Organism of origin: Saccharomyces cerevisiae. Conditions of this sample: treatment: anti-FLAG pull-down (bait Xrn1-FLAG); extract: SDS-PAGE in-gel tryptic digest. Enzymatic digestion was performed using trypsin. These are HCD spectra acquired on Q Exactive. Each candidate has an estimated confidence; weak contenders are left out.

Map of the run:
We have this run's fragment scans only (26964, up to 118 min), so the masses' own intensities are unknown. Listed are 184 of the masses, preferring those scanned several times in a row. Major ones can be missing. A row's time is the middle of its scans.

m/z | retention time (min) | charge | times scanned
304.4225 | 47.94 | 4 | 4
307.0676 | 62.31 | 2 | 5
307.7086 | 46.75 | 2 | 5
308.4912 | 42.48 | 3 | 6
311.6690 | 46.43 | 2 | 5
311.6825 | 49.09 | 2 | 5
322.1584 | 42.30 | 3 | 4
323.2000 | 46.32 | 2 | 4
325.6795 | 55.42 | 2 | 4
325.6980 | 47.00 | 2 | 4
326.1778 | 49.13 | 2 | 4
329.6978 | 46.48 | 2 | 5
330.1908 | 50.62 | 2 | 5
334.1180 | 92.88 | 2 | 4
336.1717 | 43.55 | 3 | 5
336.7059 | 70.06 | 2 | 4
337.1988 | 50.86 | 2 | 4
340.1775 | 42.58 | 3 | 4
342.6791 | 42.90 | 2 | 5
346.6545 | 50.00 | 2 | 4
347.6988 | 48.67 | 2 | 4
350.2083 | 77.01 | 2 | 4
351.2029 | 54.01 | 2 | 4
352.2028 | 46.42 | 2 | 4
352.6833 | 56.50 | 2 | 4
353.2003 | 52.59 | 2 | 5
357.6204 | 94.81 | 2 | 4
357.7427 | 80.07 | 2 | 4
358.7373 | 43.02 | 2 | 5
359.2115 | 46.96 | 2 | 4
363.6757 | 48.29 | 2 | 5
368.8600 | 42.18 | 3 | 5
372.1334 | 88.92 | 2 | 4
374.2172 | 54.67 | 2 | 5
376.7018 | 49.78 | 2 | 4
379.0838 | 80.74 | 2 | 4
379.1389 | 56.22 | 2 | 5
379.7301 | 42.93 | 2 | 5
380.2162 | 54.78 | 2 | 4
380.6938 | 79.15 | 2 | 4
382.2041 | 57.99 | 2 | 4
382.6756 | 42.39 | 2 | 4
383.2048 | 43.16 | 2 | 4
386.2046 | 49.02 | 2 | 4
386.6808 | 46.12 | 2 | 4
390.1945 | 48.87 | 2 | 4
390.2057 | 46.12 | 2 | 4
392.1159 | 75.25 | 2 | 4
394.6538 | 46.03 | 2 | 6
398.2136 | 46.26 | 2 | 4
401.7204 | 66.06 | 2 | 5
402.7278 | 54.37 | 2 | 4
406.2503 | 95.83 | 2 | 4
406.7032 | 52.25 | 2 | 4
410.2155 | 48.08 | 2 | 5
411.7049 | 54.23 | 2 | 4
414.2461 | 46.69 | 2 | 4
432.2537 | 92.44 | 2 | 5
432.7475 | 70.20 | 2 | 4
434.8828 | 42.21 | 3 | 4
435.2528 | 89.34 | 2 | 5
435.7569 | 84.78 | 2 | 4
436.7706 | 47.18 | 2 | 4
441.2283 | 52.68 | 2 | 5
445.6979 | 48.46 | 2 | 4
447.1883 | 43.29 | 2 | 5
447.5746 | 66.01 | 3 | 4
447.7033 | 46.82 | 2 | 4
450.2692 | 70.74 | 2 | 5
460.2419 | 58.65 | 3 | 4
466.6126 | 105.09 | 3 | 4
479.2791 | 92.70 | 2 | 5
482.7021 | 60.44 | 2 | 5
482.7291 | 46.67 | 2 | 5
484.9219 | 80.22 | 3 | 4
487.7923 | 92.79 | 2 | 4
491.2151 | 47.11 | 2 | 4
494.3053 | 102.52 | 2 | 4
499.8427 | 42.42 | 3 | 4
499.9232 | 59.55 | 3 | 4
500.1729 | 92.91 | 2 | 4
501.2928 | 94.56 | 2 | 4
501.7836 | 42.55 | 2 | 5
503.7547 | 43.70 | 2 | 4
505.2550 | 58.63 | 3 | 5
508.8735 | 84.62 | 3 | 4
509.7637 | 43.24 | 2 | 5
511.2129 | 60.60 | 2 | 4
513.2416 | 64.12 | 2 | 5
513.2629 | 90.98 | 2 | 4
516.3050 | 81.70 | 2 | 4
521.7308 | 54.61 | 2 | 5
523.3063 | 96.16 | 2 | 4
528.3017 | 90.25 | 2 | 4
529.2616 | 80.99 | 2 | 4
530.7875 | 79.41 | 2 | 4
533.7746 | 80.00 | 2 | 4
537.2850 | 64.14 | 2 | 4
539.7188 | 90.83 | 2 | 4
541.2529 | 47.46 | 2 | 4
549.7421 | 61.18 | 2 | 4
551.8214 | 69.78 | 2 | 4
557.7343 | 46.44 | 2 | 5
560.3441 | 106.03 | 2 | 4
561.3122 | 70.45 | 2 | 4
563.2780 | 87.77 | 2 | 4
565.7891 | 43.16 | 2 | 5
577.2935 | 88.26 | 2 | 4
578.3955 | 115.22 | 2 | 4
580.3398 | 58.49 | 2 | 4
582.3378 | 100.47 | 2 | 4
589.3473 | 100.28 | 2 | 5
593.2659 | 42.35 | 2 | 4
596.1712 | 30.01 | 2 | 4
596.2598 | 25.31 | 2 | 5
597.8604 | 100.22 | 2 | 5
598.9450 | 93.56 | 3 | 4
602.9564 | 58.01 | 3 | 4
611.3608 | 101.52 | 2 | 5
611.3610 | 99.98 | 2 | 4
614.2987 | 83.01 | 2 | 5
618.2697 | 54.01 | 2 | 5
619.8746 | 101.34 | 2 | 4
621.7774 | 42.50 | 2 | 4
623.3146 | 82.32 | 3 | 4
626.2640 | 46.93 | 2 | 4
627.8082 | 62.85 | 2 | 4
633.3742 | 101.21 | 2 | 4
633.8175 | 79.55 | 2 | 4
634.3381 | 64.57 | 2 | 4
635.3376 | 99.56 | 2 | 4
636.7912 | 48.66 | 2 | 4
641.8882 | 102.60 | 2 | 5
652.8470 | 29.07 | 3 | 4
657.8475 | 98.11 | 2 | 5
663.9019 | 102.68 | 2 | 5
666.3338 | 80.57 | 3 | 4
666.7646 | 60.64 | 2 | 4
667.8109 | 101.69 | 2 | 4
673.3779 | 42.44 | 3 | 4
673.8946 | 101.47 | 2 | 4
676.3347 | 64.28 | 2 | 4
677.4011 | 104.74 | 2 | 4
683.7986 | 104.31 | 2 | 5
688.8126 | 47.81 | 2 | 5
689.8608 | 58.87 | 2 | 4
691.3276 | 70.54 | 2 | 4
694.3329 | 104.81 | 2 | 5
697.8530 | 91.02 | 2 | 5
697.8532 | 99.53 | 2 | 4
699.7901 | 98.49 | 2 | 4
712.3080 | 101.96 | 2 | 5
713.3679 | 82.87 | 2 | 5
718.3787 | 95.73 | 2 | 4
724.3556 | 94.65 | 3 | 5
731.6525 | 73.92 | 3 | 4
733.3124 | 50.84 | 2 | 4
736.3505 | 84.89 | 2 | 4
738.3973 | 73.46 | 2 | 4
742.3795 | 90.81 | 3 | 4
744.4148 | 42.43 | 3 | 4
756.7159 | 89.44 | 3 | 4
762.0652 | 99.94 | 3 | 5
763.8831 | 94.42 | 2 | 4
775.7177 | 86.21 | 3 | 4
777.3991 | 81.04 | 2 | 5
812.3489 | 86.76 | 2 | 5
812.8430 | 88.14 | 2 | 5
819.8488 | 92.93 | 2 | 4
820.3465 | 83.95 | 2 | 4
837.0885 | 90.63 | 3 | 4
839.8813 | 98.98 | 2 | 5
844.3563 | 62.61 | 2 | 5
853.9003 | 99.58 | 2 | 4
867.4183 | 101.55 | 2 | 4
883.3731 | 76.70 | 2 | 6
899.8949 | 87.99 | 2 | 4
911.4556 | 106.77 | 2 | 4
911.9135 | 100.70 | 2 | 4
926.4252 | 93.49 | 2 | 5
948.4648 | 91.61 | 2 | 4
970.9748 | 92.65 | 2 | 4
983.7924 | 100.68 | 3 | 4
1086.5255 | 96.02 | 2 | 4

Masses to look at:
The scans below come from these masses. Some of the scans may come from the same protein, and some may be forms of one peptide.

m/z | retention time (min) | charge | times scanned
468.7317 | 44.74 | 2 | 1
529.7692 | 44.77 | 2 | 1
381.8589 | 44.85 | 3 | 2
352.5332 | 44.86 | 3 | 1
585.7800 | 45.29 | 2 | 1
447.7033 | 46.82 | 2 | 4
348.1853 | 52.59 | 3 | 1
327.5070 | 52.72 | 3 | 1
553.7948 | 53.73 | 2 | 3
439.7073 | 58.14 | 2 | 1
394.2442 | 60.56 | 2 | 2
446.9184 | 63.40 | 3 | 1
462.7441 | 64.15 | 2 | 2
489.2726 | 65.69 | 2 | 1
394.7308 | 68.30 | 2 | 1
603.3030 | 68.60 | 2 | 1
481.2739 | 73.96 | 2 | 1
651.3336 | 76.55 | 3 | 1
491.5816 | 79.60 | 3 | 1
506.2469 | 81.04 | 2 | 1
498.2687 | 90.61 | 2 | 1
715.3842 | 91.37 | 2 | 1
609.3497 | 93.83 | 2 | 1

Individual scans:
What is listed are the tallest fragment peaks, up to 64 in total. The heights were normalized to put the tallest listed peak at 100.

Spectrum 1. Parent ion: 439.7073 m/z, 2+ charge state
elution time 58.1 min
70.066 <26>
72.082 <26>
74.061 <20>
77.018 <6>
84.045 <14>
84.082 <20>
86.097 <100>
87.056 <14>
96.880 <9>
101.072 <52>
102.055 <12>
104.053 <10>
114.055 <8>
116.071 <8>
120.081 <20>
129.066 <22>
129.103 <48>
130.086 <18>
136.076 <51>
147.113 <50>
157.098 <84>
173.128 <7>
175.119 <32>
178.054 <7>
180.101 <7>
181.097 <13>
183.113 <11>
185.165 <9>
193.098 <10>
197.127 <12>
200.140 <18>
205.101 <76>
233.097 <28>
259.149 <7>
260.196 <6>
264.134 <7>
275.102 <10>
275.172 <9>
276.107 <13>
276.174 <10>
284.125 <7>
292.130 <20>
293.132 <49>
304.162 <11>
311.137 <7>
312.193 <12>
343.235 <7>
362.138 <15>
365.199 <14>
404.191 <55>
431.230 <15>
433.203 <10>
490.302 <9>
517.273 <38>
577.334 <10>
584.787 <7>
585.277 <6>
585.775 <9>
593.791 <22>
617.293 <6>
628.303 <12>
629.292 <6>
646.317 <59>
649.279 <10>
Peptide candidates:
1. TMEIGGDR, 98%
Ion assignments: imm(L/I) (86.10); a2+ (205.10); y6+ (646.32); y4+ (404.19); y5+ (517.27); y1+ (175.12); b2+ (233.10); a1+ (74.06); b3+ (362.14); imm(E-H2O) (84.05); y6-H2O+ (628.30); imm(E) (102.06); imm(M) (104.05); y6-NH3+ (629.29)

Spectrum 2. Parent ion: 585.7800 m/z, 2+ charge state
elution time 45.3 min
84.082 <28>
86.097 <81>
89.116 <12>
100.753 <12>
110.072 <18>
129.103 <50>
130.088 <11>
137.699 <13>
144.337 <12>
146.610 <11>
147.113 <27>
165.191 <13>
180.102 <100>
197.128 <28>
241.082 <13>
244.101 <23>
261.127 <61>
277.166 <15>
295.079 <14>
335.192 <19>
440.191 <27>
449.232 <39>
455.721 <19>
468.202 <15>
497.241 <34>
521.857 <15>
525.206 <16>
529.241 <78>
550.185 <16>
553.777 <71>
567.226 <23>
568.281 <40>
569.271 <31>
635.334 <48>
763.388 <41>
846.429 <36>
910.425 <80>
Peptide candidates:
1. IM(ox)M(ox)QSVNSTK, 99%
Ion assignments: imm(L/I) (86.10); y8+ (910.43); y9++ (529.24); parent-CH4SO++ (553.78); b2+ (261.13); y1-H2O+ (129.10); y6+ (635.33); y7+ (763.39); y4+ (449.23); y8-CH4SO+ (846.43); b2-CH4SO+ (197.13); imm(K-NH3) (84.08); y1+ (147.11); y3+ (335.19); y8++ (455.72); int(M(ox)M(ox)) (295.08); y1-NH3+ (130.09)

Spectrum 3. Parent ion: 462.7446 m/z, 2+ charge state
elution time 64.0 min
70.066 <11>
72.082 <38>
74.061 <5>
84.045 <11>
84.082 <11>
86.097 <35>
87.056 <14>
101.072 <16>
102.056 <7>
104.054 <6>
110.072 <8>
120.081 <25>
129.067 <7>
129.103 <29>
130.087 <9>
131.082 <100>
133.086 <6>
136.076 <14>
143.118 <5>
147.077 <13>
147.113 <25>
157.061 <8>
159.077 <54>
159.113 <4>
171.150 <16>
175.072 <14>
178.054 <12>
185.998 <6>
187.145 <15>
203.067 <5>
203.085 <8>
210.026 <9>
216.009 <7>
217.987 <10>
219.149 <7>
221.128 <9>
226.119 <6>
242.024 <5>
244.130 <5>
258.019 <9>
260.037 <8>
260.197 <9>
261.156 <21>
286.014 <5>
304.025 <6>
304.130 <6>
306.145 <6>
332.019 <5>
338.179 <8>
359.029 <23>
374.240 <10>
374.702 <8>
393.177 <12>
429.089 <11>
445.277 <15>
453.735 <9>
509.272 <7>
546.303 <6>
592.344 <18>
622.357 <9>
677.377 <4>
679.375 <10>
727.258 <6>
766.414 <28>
Peptide candidates:
1. SASSFAINK, 99%
Ion assignments: a2+ (131.08); b2+ (159.08); imm(L/I) (86.10); y1-H2O+ (129.10); y7+ (766.41); y1+ (147.11); imm(F) (120.08); y2+ (261.16); y5+ (592.34); y4+ (445.28); int(SS) (175.07); imm(N) (87.06); int(SS-CO) (147.08); int(ASSF) (393.18); imm(K-NH3) (84.08); y6+ (679.38); y3+ (374.24); parent-H2O++ (453.74); y1-NH3+ (130.09); y7-H2O++ (374.70); int(SS-H2O) (157.06); int(SFA) (306.15); y2-NH3+ (244.13)

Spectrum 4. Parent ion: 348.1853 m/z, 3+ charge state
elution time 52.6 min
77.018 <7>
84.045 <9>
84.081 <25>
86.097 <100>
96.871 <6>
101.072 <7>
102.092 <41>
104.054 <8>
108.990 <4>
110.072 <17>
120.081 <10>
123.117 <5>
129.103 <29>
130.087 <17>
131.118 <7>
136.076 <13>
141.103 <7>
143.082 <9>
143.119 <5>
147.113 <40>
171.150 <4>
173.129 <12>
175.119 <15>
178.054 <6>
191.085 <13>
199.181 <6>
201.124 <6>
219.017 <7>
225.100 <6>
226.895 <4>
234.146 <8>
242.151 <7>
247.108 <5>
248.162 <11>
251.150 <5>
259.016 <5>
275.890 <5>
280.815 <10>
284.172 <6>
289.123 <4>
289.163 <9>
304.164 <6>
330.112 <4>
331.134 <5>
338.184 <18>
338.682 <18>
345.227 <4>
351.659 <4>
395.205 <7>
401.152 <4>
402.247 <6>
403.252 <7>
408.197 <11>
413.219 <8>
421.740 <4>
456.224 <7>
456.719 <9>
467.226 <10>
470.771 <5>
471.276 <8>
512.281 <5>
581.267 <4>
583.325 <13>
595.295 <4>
Peptide candidates:
1. LQSMAVEHK, 99%
Ion assignments: imm(L/I) (86.10); y1+ (147.11); y1-H2O+ (129.10); imm(K-NH3) (84.08); imm(H) (110.07); y1-NH3+ (130.09); y5+ (583.33); y8-NH3++ (456.72); imm(E-H2O) (84.05); y3+ (413.22); imm(M) (104.05); b2+ (242.15); imm(Q) (101.07); y3-H2O+ (395.21); y8-H2O++ (456.22); y2+ (284.17); y4+ (512.28)

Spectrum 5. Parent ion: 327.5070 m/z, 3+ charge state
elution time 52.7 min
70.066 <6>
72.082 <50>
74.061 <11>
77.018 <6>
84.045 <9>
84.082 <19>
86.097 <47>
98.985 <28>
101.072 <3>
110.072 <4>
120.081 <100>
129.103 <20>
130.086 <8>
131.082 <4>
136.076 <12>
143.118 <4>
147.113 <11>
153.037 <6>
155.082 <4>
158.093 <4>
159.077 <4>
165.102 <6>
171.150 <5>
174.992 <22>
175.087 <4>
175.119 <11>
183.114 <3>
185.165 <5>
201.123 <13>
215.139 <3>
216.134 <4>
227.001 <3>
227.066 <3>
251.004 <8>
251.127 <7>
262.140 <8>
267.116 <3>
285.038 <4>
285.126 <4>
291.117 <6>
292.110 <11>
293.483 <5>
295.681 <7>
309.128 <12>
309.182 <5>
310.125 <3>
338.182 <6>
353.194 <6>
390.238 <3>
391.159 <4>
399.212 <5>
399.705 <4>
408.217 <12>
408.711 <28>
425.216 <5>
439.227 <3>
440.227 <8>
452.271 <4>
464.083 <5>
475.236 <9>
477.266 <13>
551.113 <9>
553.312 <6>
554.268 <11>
Peptide candidates:
1. FQDLSKDK, 99%
Ion assignments: imm(F) (120.08); imm(L/I) (86.10); y7-NH3++ (408.71); y1-H2O+ (129.10); imm(K-NH3) (84.08); y4+ (477.27); y7-H2O++ (408.22); y1++ (74.06); y1+ (147.11); imm(Q-NH3) (84.05); y2+ (262.14); y1-NH3+ (130.09); y5++ (295.68); y6++ (353.19); b3+ (391.16); imm(Q) (101.07); y3+ (390.24)

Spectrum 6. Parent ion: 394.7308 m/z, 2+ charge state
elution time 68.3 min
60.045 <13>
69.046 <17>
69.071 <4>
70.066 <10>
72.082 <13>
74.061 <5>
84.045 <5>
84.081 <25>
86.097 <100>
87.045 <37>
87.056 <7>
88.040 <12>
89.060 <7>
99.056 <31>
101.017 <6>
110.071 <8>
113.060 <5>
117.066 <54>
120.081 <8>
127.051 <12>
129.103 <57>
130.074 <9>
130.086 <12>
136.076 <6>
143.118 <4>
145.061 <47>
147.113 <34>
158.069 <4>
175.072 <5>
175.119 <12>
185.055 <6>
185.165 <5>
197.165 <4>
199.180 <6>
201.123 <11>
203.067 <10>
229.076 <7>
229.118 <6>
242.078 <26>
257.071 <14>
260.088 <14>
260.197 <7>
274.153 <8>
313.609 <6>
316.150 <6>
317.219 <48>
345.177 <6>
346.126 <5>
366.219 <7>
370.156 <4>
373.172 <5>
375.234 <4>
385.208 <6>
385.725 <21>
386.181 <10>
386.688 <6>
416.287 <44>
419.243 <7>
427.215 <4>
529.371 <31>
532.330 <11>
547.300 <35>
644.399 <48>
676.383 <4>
Peptide candidates:
1. GSDLVGLK, 99%
Ion assignments: imm(L/I) (86.10); y1-H2O+ (129.10); a2+ (117.07); y3+ (317.22); y6+ (644.40); b2+ (145.06); y4+ (416.29); y1+ (147.11); y5+ (529.37); b3-H2O+ (242.08); imm(K-NH3) (84.08); parent-H2O++ (385.73); b3+ (260.09); imm(V) (72.08); imm(S) (60.05); b2-H2O+ (127.05); imm(D) (88.04); y1-NH3+ (130.09); int(DL-CO) (201.12); int(SD) (203.07); y2+ (260.20); y7++ (366.22); int(DLVG) (385.21); int(SD-H2O) (185.06); int(SDL) (316.15); int(DL) (229.12); a4+ (345.18); int(SD-CO) (175.07); b4+ (373.17)

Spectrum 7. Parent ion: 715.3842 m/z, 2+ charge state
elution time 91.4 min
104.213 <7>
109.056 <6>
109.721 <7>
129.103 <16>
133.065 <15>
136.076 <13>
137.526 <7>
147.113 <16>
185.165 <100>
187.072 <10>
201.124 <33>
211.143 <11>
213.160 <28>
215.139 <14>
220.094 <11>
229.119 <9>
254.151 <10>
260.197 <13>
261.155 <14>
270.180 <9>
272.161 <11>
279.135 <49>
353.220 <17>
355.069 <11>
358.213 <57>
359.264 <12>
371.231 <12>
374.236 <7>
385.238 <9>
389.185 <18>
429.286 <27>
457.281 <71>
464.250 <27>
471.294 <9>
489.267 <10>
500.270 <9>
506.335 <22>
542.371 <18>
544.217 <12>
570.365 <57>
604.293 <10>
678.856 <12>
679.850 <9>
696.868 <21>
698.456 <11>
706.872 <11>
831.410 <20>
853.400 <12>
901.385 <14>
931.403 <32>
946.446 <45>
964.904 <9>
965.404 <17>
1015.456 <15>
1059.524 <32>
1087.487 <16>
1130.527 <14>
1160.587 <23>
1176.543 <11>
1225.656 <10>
Peptide candidates:
1. VGLTLDNIDDINK, 99%
Ion assignments: y8+ (946.45); y9+ (1059.52); y10+ (1160.59); y7+ (831.41); b4-H2O+ (353.22); a2+ (129.10); y1+ (147.11); y2+ (261.16); b4+ (371.23); int(GLT) (272.16); parent-NH3++ (706.87); y4+ (489.27); y5+ (604.29); int(GLT-H2O) (254.15); b3+ (270.18); y3+ (374.24)

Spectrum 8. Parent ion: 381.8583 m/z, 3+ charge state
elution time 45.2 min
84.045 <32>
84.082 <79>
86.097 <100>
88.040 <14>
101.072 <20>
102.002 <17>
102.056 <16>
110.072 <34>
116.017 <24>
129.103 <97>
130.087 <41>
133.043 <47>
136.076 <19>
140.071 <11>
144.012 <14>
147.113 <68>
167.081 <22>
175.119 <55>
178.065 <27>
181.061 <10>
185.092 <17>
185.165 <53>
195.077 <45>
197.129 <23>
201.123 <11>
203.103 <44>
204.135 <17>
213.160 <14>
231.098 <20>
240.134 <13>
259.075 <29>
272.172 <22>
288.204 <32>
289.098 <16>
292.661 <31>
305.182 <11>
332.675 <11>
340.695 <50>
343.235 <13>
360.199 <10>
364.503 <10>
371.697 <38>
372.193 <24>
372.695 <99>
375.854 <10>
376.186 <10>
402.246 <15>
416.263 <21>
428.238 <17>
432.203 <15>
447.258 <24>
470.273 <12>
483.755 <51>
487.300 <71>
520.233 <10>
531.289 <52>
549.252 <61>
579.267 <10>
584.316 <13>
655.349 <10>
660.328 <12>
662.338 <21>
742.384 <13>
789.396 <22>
Peptide candidates:
1. C(cam)QISAHSNVK, 99%
Ion assignments: imm(L/I) (86.10); y1-H2O+ (129.10); imm(K-NH3) (84.08); y1+ (147.11); y9-NH3++ (483.76); a1+ (133.04); y1-NH3+ (130.09); y7++ (371.70); imm(H) (110.07); imm(Q-NH3) (84.05); y5++ (292.66); y4+ (447.26); imm(Q) (101.07); y8++ (428.24); b2+ (289.10); y5+ (584.32); y7+ (742.38); parent-NH3+++ (376.19); y6+ (655.35); parent-H2O+++ (375.85)

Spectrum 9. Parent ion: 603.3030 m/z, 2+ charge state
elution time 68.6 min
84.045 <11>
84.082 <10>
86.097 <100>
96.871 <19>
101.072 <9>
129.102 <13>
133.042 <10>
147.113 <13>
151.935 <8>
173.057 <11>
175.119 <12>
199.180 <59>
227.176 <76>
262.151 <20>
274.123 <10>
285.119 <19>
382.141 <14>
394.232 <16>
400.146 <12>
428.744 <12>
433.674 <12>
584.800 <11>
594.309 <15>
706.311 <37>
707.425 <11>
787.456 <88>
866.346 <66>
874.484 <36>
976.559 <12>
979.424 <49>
Peptide candidates:
1. LLIC(cam)ANSGDSR, 99%
Ion assignments: imm(L/I) (86.10); b2+ (227.18); y8+ (866.35); a2+ (199.18); y9+ (979.42); y7+ (706.31); y2+ (262.15); y8++ (433.67); y1+ (175.12); int(GD) (173.06); imm(C(cam)) (133.04); int(IC(cam)) (274.12)

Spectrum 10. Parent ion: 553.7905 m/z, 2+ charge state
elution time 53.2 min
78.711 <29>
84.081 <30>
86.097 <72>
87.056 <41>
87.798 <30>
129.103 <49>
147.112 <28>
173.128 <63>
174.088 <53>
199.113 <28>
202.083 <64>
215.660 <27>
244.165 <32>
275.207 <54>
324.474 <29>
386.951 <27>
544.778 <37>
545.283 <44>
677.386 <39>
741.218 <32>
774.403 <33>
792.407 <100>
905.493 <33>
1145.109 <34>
Peptide candidates:
1. NSLDSSIDKK, 99%
Ion assignments: y7+ (792.41); imm(L/I) (86.10); b2+ (202.08); y2+ (275.21); a2+ (174.09); y1-H2O+ (129.10); parent-NH3++ (545.28); a1+ (87.06); y6+ (677.39); parent-H2O++ (544.78); y8+ (905.49); y7-H2O+ (774.40); imm(K-NH3) (84.08); y1+ (147.11)

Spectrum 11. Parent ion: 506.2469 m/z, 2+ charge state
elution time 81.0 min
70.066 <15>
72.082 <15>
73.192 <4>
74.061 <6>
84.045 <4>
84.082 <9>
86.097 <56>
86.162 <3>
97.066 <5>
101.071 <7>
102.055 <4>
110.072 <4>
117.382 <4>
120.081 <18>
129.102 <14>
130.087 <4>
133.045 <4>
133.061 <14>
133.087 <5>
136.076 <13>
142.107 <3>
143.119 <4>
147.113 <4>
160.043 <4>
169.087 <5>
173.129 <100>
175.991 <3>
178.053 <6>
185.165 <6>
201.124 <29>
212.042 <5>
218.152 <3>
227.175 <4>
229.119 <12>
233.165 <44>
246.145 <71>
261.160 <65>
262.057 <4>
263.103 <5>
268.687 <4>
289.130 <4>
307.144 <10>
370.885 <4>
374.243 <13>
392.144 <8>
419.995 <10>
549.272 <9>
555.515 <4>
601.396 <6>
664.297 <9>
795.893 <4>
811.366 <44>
Peptide candidates:
1. TVFDELC(cam)K, 99%
Ion assignments: a2+ (173.13); imm(L/I) (86.10); y6+ (811.37); b2+ (201.12); imm(F) (120.08); imm(V) (72.08); y1-H2O+ (129.10); y2+ (307.14); y5+ (664.30); imm(K-NH3) (84.08); y4+ (549.27); int(FDE) (392.14); a1+ (74.06); int(FD) (263.10); imm(C(cam)) (133.05); imm(E) (102.06); y1-NH3+ (130.09); y1+ (147.11); imm(E-H2O) (84.05)

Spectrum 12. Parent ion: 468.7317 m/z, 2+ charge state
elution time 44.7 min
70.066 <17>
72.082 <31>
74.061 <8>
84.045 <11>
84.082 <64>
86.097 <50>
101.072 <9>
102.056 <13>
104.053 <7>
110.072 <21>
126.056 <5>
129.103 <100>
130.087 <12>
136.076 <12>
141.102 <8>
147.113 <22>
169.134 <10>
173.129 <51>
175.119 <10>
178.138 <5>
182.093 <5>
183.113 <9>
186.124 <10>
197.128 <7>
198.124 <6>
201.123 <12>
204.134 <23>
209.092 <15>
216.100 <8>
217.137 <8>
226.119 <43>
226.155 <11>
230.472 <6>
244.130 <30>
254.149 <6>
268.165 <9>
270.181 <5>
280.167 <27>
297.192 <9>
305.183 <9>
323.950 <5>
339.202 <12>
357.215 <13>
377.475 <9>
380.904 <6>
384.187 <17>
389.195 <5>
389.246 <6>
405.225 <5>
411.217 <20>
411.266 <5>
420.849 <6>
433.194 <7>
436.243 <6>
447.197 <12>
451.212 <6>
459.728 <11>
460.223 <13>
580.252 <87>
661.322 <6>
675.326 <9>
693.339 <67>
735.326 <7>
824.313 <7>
Peptide candidates:
1. DKLGTC(cam)SR, 95%
Ion assignments: y5+ (580.25); y6+ (693.34); imm(K-NH3) (84.08); imm(L/I) (86.10); b2-H2O+ (226.12); b2+ (244.13); y7++ (411.22); b3+ (357.22); parent-NH3++ (460.22); b3-H2O+ (339.20); parent-H2O++ (459.73); y1+ (175.12); b6+ (675.33); imm(T) (74.06)

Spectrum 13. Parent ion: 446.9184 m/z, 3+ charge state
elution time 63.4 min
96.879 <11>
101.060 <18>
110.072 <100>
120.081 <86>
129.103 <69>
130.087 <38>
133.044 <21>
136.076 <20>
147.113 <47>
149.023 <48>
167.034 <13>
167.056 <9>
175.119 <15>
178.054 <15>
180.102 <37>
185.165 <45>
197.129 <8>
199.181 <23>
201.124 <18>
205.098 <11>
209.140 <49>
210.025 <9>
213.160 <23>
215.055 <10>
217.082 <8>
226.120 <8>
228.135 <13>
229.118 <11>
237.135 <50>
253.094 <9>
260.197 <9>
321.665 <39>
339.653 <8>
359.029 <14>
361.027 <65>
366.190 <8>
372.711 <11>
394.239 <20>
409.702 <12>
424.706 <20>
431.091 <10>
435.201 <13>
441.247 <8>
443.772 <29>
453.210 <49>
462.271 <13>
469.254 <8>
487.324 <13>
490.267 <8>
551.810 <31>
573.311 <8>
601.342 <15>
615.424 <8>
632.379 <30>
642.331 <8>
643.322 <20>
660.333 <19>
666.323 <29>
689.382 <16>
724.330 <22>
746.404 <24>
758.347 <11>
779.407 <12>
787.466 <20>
Peptide candidates:
1. HVSEVGDKLNLK, 99%
Ion assignments: imm(H) (110.07); y1-H2O+ (129.10); b2+ (237.14); a2+ (209.14); b4+ (453.21); y1+ (147.11); y1-NH3+ (130.09); y10++ (551.81); y8++ (443.77); b7+ (724.33); y7+ (787.47); y7++ (394.24); y11++ (601.34); b4-H2O+ (435.20); y4+ (487.32); y2+ (260.20); parent-NH3+++ (441.25); y5+ (615.42)

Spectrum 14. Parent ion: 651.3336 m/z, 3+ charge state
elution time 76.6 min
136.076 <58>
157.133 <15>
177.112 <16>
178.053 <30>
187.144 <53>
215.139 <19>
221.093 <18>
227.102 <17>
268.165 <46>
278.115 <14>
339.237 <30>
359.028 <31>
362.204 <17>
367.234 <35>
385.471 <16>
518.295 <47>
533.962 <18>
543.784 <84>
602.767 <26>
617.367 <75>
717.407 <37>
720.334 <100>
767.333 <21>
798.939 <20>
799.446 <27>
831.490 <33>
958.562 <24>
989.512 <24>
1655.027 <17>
Peptide candidates:
1. KFDQM(ox)TPEQTIVGVSQK, 90%
Ion assignments: y6+ (617.37); y5+ (518.30); y8+ (831.49); b10-H2O++ (602.77); b6+ (767.33); y3+ (362.20)

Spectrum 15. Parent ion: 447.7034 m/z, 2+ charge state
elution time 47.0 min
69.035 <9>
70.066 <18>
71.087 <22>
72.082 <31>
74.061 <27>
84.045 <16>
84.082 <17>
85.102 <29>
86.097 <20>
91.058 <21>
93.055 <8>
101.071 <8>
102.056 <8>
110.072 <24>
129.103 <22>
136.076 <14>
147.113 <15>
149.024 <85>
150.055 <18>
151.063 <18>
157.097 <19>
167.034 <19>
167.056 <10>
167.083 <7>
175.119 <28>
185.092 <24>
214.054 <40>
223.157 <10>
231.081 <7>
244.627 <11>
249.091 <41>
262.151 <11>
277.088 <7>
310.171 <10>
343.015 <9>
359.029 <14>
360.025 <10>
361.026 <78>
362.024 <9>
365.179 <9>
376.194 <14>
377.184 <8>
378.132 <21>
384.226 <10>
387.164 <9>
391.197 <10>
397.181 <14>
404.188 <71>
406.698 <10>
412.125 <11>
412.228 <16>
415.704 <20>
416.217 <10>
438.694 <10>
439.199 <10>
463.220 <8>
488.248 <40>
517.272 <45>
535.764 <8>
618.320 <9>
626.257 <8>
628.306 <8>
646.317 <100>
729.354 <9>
Against scan 1, the neutral mass is about 15.99 Da heavier. Shared peaks include that scan's y1+, y4+, y5+ and y6+. Moved by the same mass: that scan's b2+ to 249.09, b3+ to 378.13.
Peptide candidates:
1. TM(ox)EIGGDR, 99%
Ion assignments: y6+ (646.32); y4+ (404.19); y5+ (517.27); b2+ (249.09); y1+ (175.12); a1+ (74.06); b2-CH4SO+ (185.09); b3+ (378.13); parent-CH4SO++ (415.70); imm(L/I) (86.10); imm(E-H2O) (84.05); y7++ (397.18); parent-H2O++ M+1 (439.20); parent-H2O++ (438.69); y7-CH4SO+ (729.35); y7-CH4SO++ (365.18); y4-NH3+ (387.16); y6-H2O+ (628.31); imm(E) (102.06); b2-H2O+ (231.08)

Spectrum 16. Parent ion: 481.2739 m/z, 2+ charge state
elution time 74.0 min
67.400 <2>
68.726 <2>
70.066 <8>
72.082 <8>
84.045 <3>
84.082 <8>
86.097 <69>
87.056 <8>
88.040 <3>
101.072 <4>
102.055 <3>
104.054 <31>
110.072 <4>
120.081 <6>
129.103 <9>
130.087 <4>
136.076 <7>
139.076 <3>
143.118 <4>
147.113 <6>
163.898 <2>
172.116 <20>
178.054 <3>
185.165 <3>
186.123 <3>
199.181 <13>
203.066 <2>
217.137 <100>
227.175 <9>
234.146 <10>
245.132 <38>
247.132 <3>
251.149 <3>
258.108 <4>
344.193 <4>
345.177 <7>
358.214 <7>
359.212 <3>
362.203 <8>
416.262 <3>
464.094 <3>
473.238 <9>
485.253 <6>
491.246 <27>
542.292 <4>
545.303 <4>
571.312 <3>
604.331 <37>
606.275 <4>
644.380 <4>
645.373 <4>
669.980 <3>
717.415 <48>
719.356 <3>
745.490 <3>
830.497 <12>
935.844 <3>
Peptide candidates:
1. MLIIEQSK, 99%
Ion assignments: a2+ (217.14); imm(L/I) (86.10); y6+ (717.42); b2+ (245.13); y5+ (604.33); imm(M) (104.05); y4+ (491.25); int(LI-CO) (199.18); y7+ (830.50); y2+ (234.15); int(LI) (227.18); y4-H2O+ (473.24); y1-H2O+ (129.10); imm(K-NH3) (84.08); y3+ (362.20); y3-NH3+ (345.18); b3+ (358.21); y1+ (147.11); int(EQ) (258.11); imm(Q) (101.07); y3-H2O+ (344.19); y1-NH3+ (130.09); y6++ (359.21); imm(E-H2O) (84.05); imm(E) (102.06)

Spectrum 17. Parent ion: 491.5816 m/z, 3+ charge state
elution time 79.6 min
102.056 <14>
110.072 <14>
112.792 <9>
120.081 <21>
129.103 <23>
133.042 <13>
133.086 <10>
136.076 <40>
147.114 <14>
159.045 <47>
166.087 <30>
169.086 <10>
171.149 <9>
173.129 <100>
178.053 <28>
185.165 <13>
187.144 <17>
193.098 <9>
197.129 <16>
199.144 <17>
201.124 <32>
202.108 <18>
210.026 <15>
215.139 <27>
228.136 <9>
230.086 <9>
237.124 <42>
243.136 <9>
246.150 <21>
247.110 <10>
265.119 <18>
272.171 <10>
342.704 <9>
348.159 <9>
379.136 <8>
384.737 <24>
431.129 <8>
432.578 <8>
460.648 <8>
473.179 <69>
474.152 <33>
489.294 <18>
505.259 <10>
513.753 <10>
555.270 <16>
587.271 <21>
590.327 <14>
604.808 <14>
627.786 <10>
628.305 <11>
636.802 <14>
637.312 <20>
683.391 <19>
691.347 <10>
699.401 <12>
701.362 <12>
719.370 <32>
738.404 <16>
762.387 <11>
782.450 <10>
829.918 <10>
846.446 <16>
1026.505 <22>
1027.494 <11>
Peptide candidates:
1. SIVM(ox)TYASDWRK, 99%
Ion assignments: a2+ (173.13); imm(Y) (136.08); b2+ (201.12); y1-H2O+ (129.10); y8+ (1026.51); y9++ (587.27); y3+ (489.29); y9-CH4SO++ (555.27); y1+ (147.11); y10++ (636.80); y10-CH4SO++ (604.81); y6+ (762.39); y8++ (513.75); y5+ (691.35); int(VM(ox)T) (348.16)

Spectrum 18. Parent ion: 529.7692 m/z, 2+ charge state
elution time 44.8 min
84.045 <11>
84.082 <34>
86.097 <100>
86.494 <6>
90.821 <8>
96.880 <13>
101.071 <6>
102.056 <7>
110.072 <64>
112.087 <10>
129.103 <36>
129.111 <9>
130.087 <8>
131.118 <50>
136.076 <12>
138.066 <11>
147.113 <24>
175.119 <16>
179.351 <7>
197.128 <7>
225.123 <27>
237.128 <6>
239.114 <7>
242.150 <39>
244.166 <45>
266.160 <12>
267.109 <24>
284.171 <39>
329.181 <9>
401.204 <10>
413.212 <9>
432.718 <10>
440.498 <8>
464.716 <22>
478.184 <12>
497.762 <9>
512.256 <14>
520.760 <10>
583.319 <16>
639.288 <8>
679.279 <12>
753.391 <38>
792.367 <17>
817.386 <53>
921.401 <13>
Relative to scan 4, this peptide measures about 15.99 Da heavier. The peaks in common include scan 4's b2+, y1+, y2+, y3+ and y5+.
Peptide candidates:
1. LQSM(ox)AVEHK, 99%
Ion assignments: imm(L/I) (86.10); imm(H) (110.07); y7+ (817.39); y2+ (284.17); b2+ (242.15); y7-CH4SO+ (753.39); y1-H2O+ (129.10); imm(K-NH3) (84.08); b2-NH3+ (225.12); int(EH) (267.11); y1+ (147.11); y8-NH3++ (464.72); y5+ (583.32); y2-H2O+ (266.16); imm(E-H2O) (84.05); parent-H2O++ (520.76); b3+ (329.18); y3+ (413.21); y1-NH3+ (130.09); int(EH-CO) (239.11); imm(E) (102.06); imm(Q) (101.07)

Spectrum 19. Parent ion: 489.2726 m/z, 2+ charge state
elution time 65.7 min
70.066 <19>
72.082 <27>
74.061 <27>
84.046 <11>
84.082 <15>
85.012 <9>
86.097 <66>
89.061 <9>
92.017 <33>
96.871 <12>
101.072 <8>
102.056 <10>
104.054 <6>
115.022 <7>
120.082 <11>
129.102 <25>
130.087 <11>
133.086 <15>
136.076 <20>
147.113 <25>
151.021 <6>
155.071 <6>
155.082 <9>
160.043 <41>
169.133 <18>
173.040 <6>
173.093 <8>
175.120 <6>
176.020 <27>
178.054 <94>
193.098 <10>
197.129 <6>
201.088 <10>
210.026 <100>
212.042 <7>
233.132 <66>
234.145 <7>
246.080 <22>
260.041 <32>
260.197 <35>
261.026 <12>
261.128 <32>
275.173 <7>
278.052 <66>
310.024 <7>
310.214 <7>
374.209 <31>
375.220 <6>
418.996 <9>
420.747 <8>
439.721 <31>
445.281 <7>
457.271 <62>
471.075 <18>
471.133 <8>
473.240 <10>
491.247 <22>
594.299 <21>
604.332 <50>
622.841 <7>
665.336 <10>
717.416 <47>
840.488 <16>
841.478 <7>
Relative to scan 16, this peptide measures about 16.00 Da heavier. Shared peaks include scan 16's y1+, y2+, y4+, y5+ and y6+. Moved by the same mass: that scan's b2+ to 261.13, b3+ to 374.21.
Peptide candidates:
1. M(ox)LIIEQSK, 99%
Ion assignments: a2+ (233.13); imm(L/I) (86.10); parent-CH4SO++ (457.27); y5+ (604.33); y6+ (717.42); b2+ (261.13); b3+ (374.21); y1+ (147.11); y1-H2O+ (129.10); y4+ (491.25); imm(K-NH3) (84.08); y1-NH3+ (130.09); imm(E-H2O) (84.05); y4-H2O+ (473.24); imm(E) (102.06); imm(Q) (101.07); y2+ (234.15); b3-CH4SO+ (310.21); b2-CH4SO+ (197.13); imm(M) (104.05)

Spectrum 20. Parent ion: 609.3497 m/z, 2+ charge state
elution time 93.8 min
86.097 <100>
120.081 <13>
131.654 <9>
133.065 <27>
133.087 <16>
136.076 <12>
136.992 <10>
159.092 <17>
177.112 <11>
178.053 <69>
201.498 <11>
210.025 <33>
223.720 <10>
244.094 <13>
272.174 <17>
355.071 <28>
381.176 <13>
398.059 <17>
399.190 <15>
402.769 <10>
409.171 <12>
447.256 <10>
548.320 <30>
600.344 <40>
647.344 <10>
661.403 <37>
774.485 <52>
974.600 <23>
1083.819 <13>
Peptide candidates:
1. QDSILIIYPR, 99%
Ion assignments: imm(L/I) (86.10); y6+ (774.49); parent-H2O++ (600.34); y5+ (661.40); y4+ (548.32); y8+ (974.60); y2+ (272.17); b2+ (244.09); imm(Y) (136.08)

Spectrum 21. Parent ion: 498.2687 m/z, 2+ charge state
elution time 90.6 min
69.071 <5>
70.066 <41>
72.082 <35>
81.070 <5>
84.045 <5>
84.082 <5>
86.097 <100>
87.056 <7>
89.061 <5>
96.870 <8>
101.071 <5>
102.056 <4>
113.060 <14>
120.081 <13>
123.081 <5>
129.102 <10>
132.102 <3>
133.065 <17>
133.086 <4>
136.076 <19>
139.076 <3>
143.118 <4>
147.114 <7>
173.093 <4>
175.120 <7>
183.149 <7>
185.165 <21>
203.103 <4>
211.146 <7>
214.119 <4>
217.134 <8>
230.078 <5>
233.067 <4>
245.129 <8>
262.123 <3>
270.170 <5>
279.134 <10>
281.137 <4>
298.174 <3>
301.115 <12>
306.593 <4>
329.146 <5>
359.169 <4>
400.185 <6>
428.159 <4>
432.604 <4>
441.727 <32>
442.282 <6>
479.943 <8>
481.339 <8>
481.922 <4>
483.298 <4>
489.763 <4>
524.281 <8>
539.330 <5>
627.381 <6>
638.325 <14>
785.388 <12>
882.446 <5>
Peptide candidates:
1. LPFNFTTR, 99%
Ion assignments: imm(L/I) (86.10); imm(P) (70.07); y7++ (441.73); y5+ (638.33); imm(F) (120.08); y6+ (785.39); int(PF-CO) (217.13); int(PF) (245.13); y4+ (524.28); b2+ (211.15); imm(N) (87.06); y1+ (175.12); a2+ (183.15); y7+ (882.45); int(PFN) (359.17); int(TT) (203.10)

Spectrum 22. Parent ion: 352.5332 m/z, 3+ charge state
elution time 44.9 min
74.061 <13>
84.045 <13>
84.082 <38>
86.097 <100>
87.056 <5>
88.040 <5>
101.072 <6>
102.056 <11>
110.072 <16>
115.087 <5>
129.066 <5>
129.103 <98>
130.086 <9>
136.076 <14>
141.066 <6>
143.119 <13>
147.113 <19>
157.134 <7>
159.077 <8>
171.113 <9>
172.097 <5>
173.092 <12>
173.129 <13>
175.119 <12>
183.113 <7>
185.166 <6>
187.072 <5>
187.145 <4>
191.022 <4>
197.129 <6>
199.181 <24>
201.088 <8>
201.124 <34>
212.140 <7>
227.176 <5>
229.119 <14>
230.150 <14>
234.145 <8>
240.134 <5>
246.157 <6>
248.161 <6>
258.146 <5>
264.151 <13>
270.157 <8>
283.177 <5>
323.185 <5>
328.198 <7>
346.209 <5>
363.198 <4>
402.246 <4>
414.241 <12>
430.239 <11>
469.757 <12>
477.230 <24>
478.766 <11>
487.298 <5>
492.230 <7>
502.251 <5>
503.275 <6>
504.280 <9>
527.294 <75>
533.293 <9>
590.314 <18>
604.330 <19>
Peptide candidates:
1. VEATKPPASR, 99%
Ion assignments: y5+ (527.29); imm(K-NH3) (84.08); a2+ (201.12); b2+ (229.12); imm(T) (74.06); y5++ (264.15); imm(E-H2O) (84.05); y1+ (175.12); y9-H2O++ (469.76); y8++ (414.24); imm(E) (102.06); y4+ (430.24); y9++ (478.77); y6++ (328.20)

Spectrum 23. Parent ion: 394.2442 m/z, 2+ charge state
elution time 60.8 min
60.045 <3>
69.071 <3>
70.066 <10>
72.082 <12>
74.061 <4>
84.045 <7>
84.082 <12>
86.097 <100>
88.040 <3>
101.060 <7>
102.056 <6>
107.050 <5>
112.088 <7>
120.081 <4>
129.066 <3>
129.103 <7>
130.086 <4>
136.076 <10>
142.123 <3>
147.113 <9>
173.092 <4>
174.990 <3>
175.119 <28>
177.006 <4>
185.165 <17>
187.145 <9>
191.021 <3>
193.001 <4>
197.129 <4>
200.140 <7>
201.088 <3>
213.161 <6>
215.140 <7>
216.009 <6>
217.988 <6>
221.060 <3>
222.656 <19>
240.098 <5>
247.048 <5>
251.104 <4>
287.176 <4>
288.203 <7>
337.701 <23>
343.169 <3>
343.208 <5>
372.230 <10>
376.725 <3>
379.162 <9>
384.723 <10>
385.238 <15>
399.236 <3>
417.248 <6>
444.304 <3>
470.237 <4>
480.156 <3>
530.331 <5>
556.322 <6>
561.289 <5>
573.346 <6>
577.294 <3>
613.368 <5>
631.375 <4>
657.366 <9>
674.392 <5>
Peptide candidates:
1. KASVQVR, 25%
2. something unlisted, 75%
Ion assignments: y1+ (175.12); parent-H2O++ (385.24); imm(K-NH3) (84.08); imm(V) (72.08); b2+ (200.14); imm(R-NH3) (112.09); imm(Q-NH3) (84.05); b6+ (613.37); b3+ (287.18); imm(S) (60.05)

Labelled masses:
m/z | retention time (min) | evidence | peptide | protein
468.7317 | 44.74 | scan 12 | DKLGTC(cam)SR | CCT5
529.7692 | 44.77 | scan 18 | LQSM(ox)AVEHK | ADE57
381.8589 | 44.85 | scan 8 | C(cam)QISAHSNVK | GCD1
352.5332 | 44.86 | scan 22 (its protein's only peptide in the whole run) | VEATKPPASR | SPB1 (rests on one peptide)
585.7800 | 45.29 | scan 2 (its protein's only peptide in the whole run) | IM(ox)M(ox)QSVNSTK | GEF1 (rests on one peptide)
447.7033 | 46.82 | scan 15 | TM(ox)EIGGDR | CCT8
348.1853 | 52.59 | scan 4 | LQSMAVEHK | ADE57
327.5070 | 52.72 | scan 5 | FQDLSKDK | CCT5
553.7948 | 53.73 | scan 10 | NSLDSSIDKK | GCD1
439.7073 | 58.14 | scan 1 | TMEIGGDR | CCT8
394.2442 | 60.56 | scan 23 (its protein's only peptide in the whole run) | KASVQVR (only a guess) | IBA57, if the peptide is right (rests on one peptide)
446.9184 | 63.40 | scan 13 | HVSEVGDKLNLK | LCB2
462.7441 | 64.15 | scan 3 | SASSFAINK | SEC18
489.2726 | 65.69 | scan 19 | M(ox)LIIEQSK | CCT5
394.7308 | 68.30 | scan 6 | GSDLVGLK | ILS1
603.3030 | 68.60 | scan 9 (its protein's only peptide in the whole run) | LLIC(cam)ANSGDSR | PTC3 (rests on one peptide)
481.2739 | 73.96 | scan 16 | MLIIEQSK | CCT5
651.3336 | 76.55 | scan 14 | KFDQM(ox)TPEQTIVGVSQK | VID27
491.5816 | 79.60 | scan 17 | SIVM(ox)TYASDWRK | ILS1
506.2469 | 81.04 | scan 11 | TVFDELC(cam)K | SRP54
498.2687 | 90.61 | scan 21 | LPFNFTTR | FRE1
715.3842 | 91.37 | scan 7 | VGLTLDNIDDINK | ARP9
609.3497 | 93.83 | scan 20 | QDSILIIYPR | ARP9

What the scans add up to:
- Scans 5, 12, 16 and 19: 3 peptides of T-complex protein 1 subunit epsilon (CCT5, P40413). These scans cover residues 366-379 and 392-399 of its 562 residues.
- Scans 6 and 17: 2 peptides of Isoleucine--tRNA ligase, cytoplasmic (ILS1, P09436). These scans cover residues 121-132 and 282-289 of its 1072 residues.
- Scans 7 and 20: 2 peptides of Actin-like protein ARP9 (ARP9, Q05123). These scans cover residues 6-15 and 313-325 of its 467 residues.
- Scans 8 and 10: 2 peptides of Translation initiation factor eIF2B subunit gamma (GCD1, P09032). These scans cover residues 203-212 and 438-447 of its 578 residues.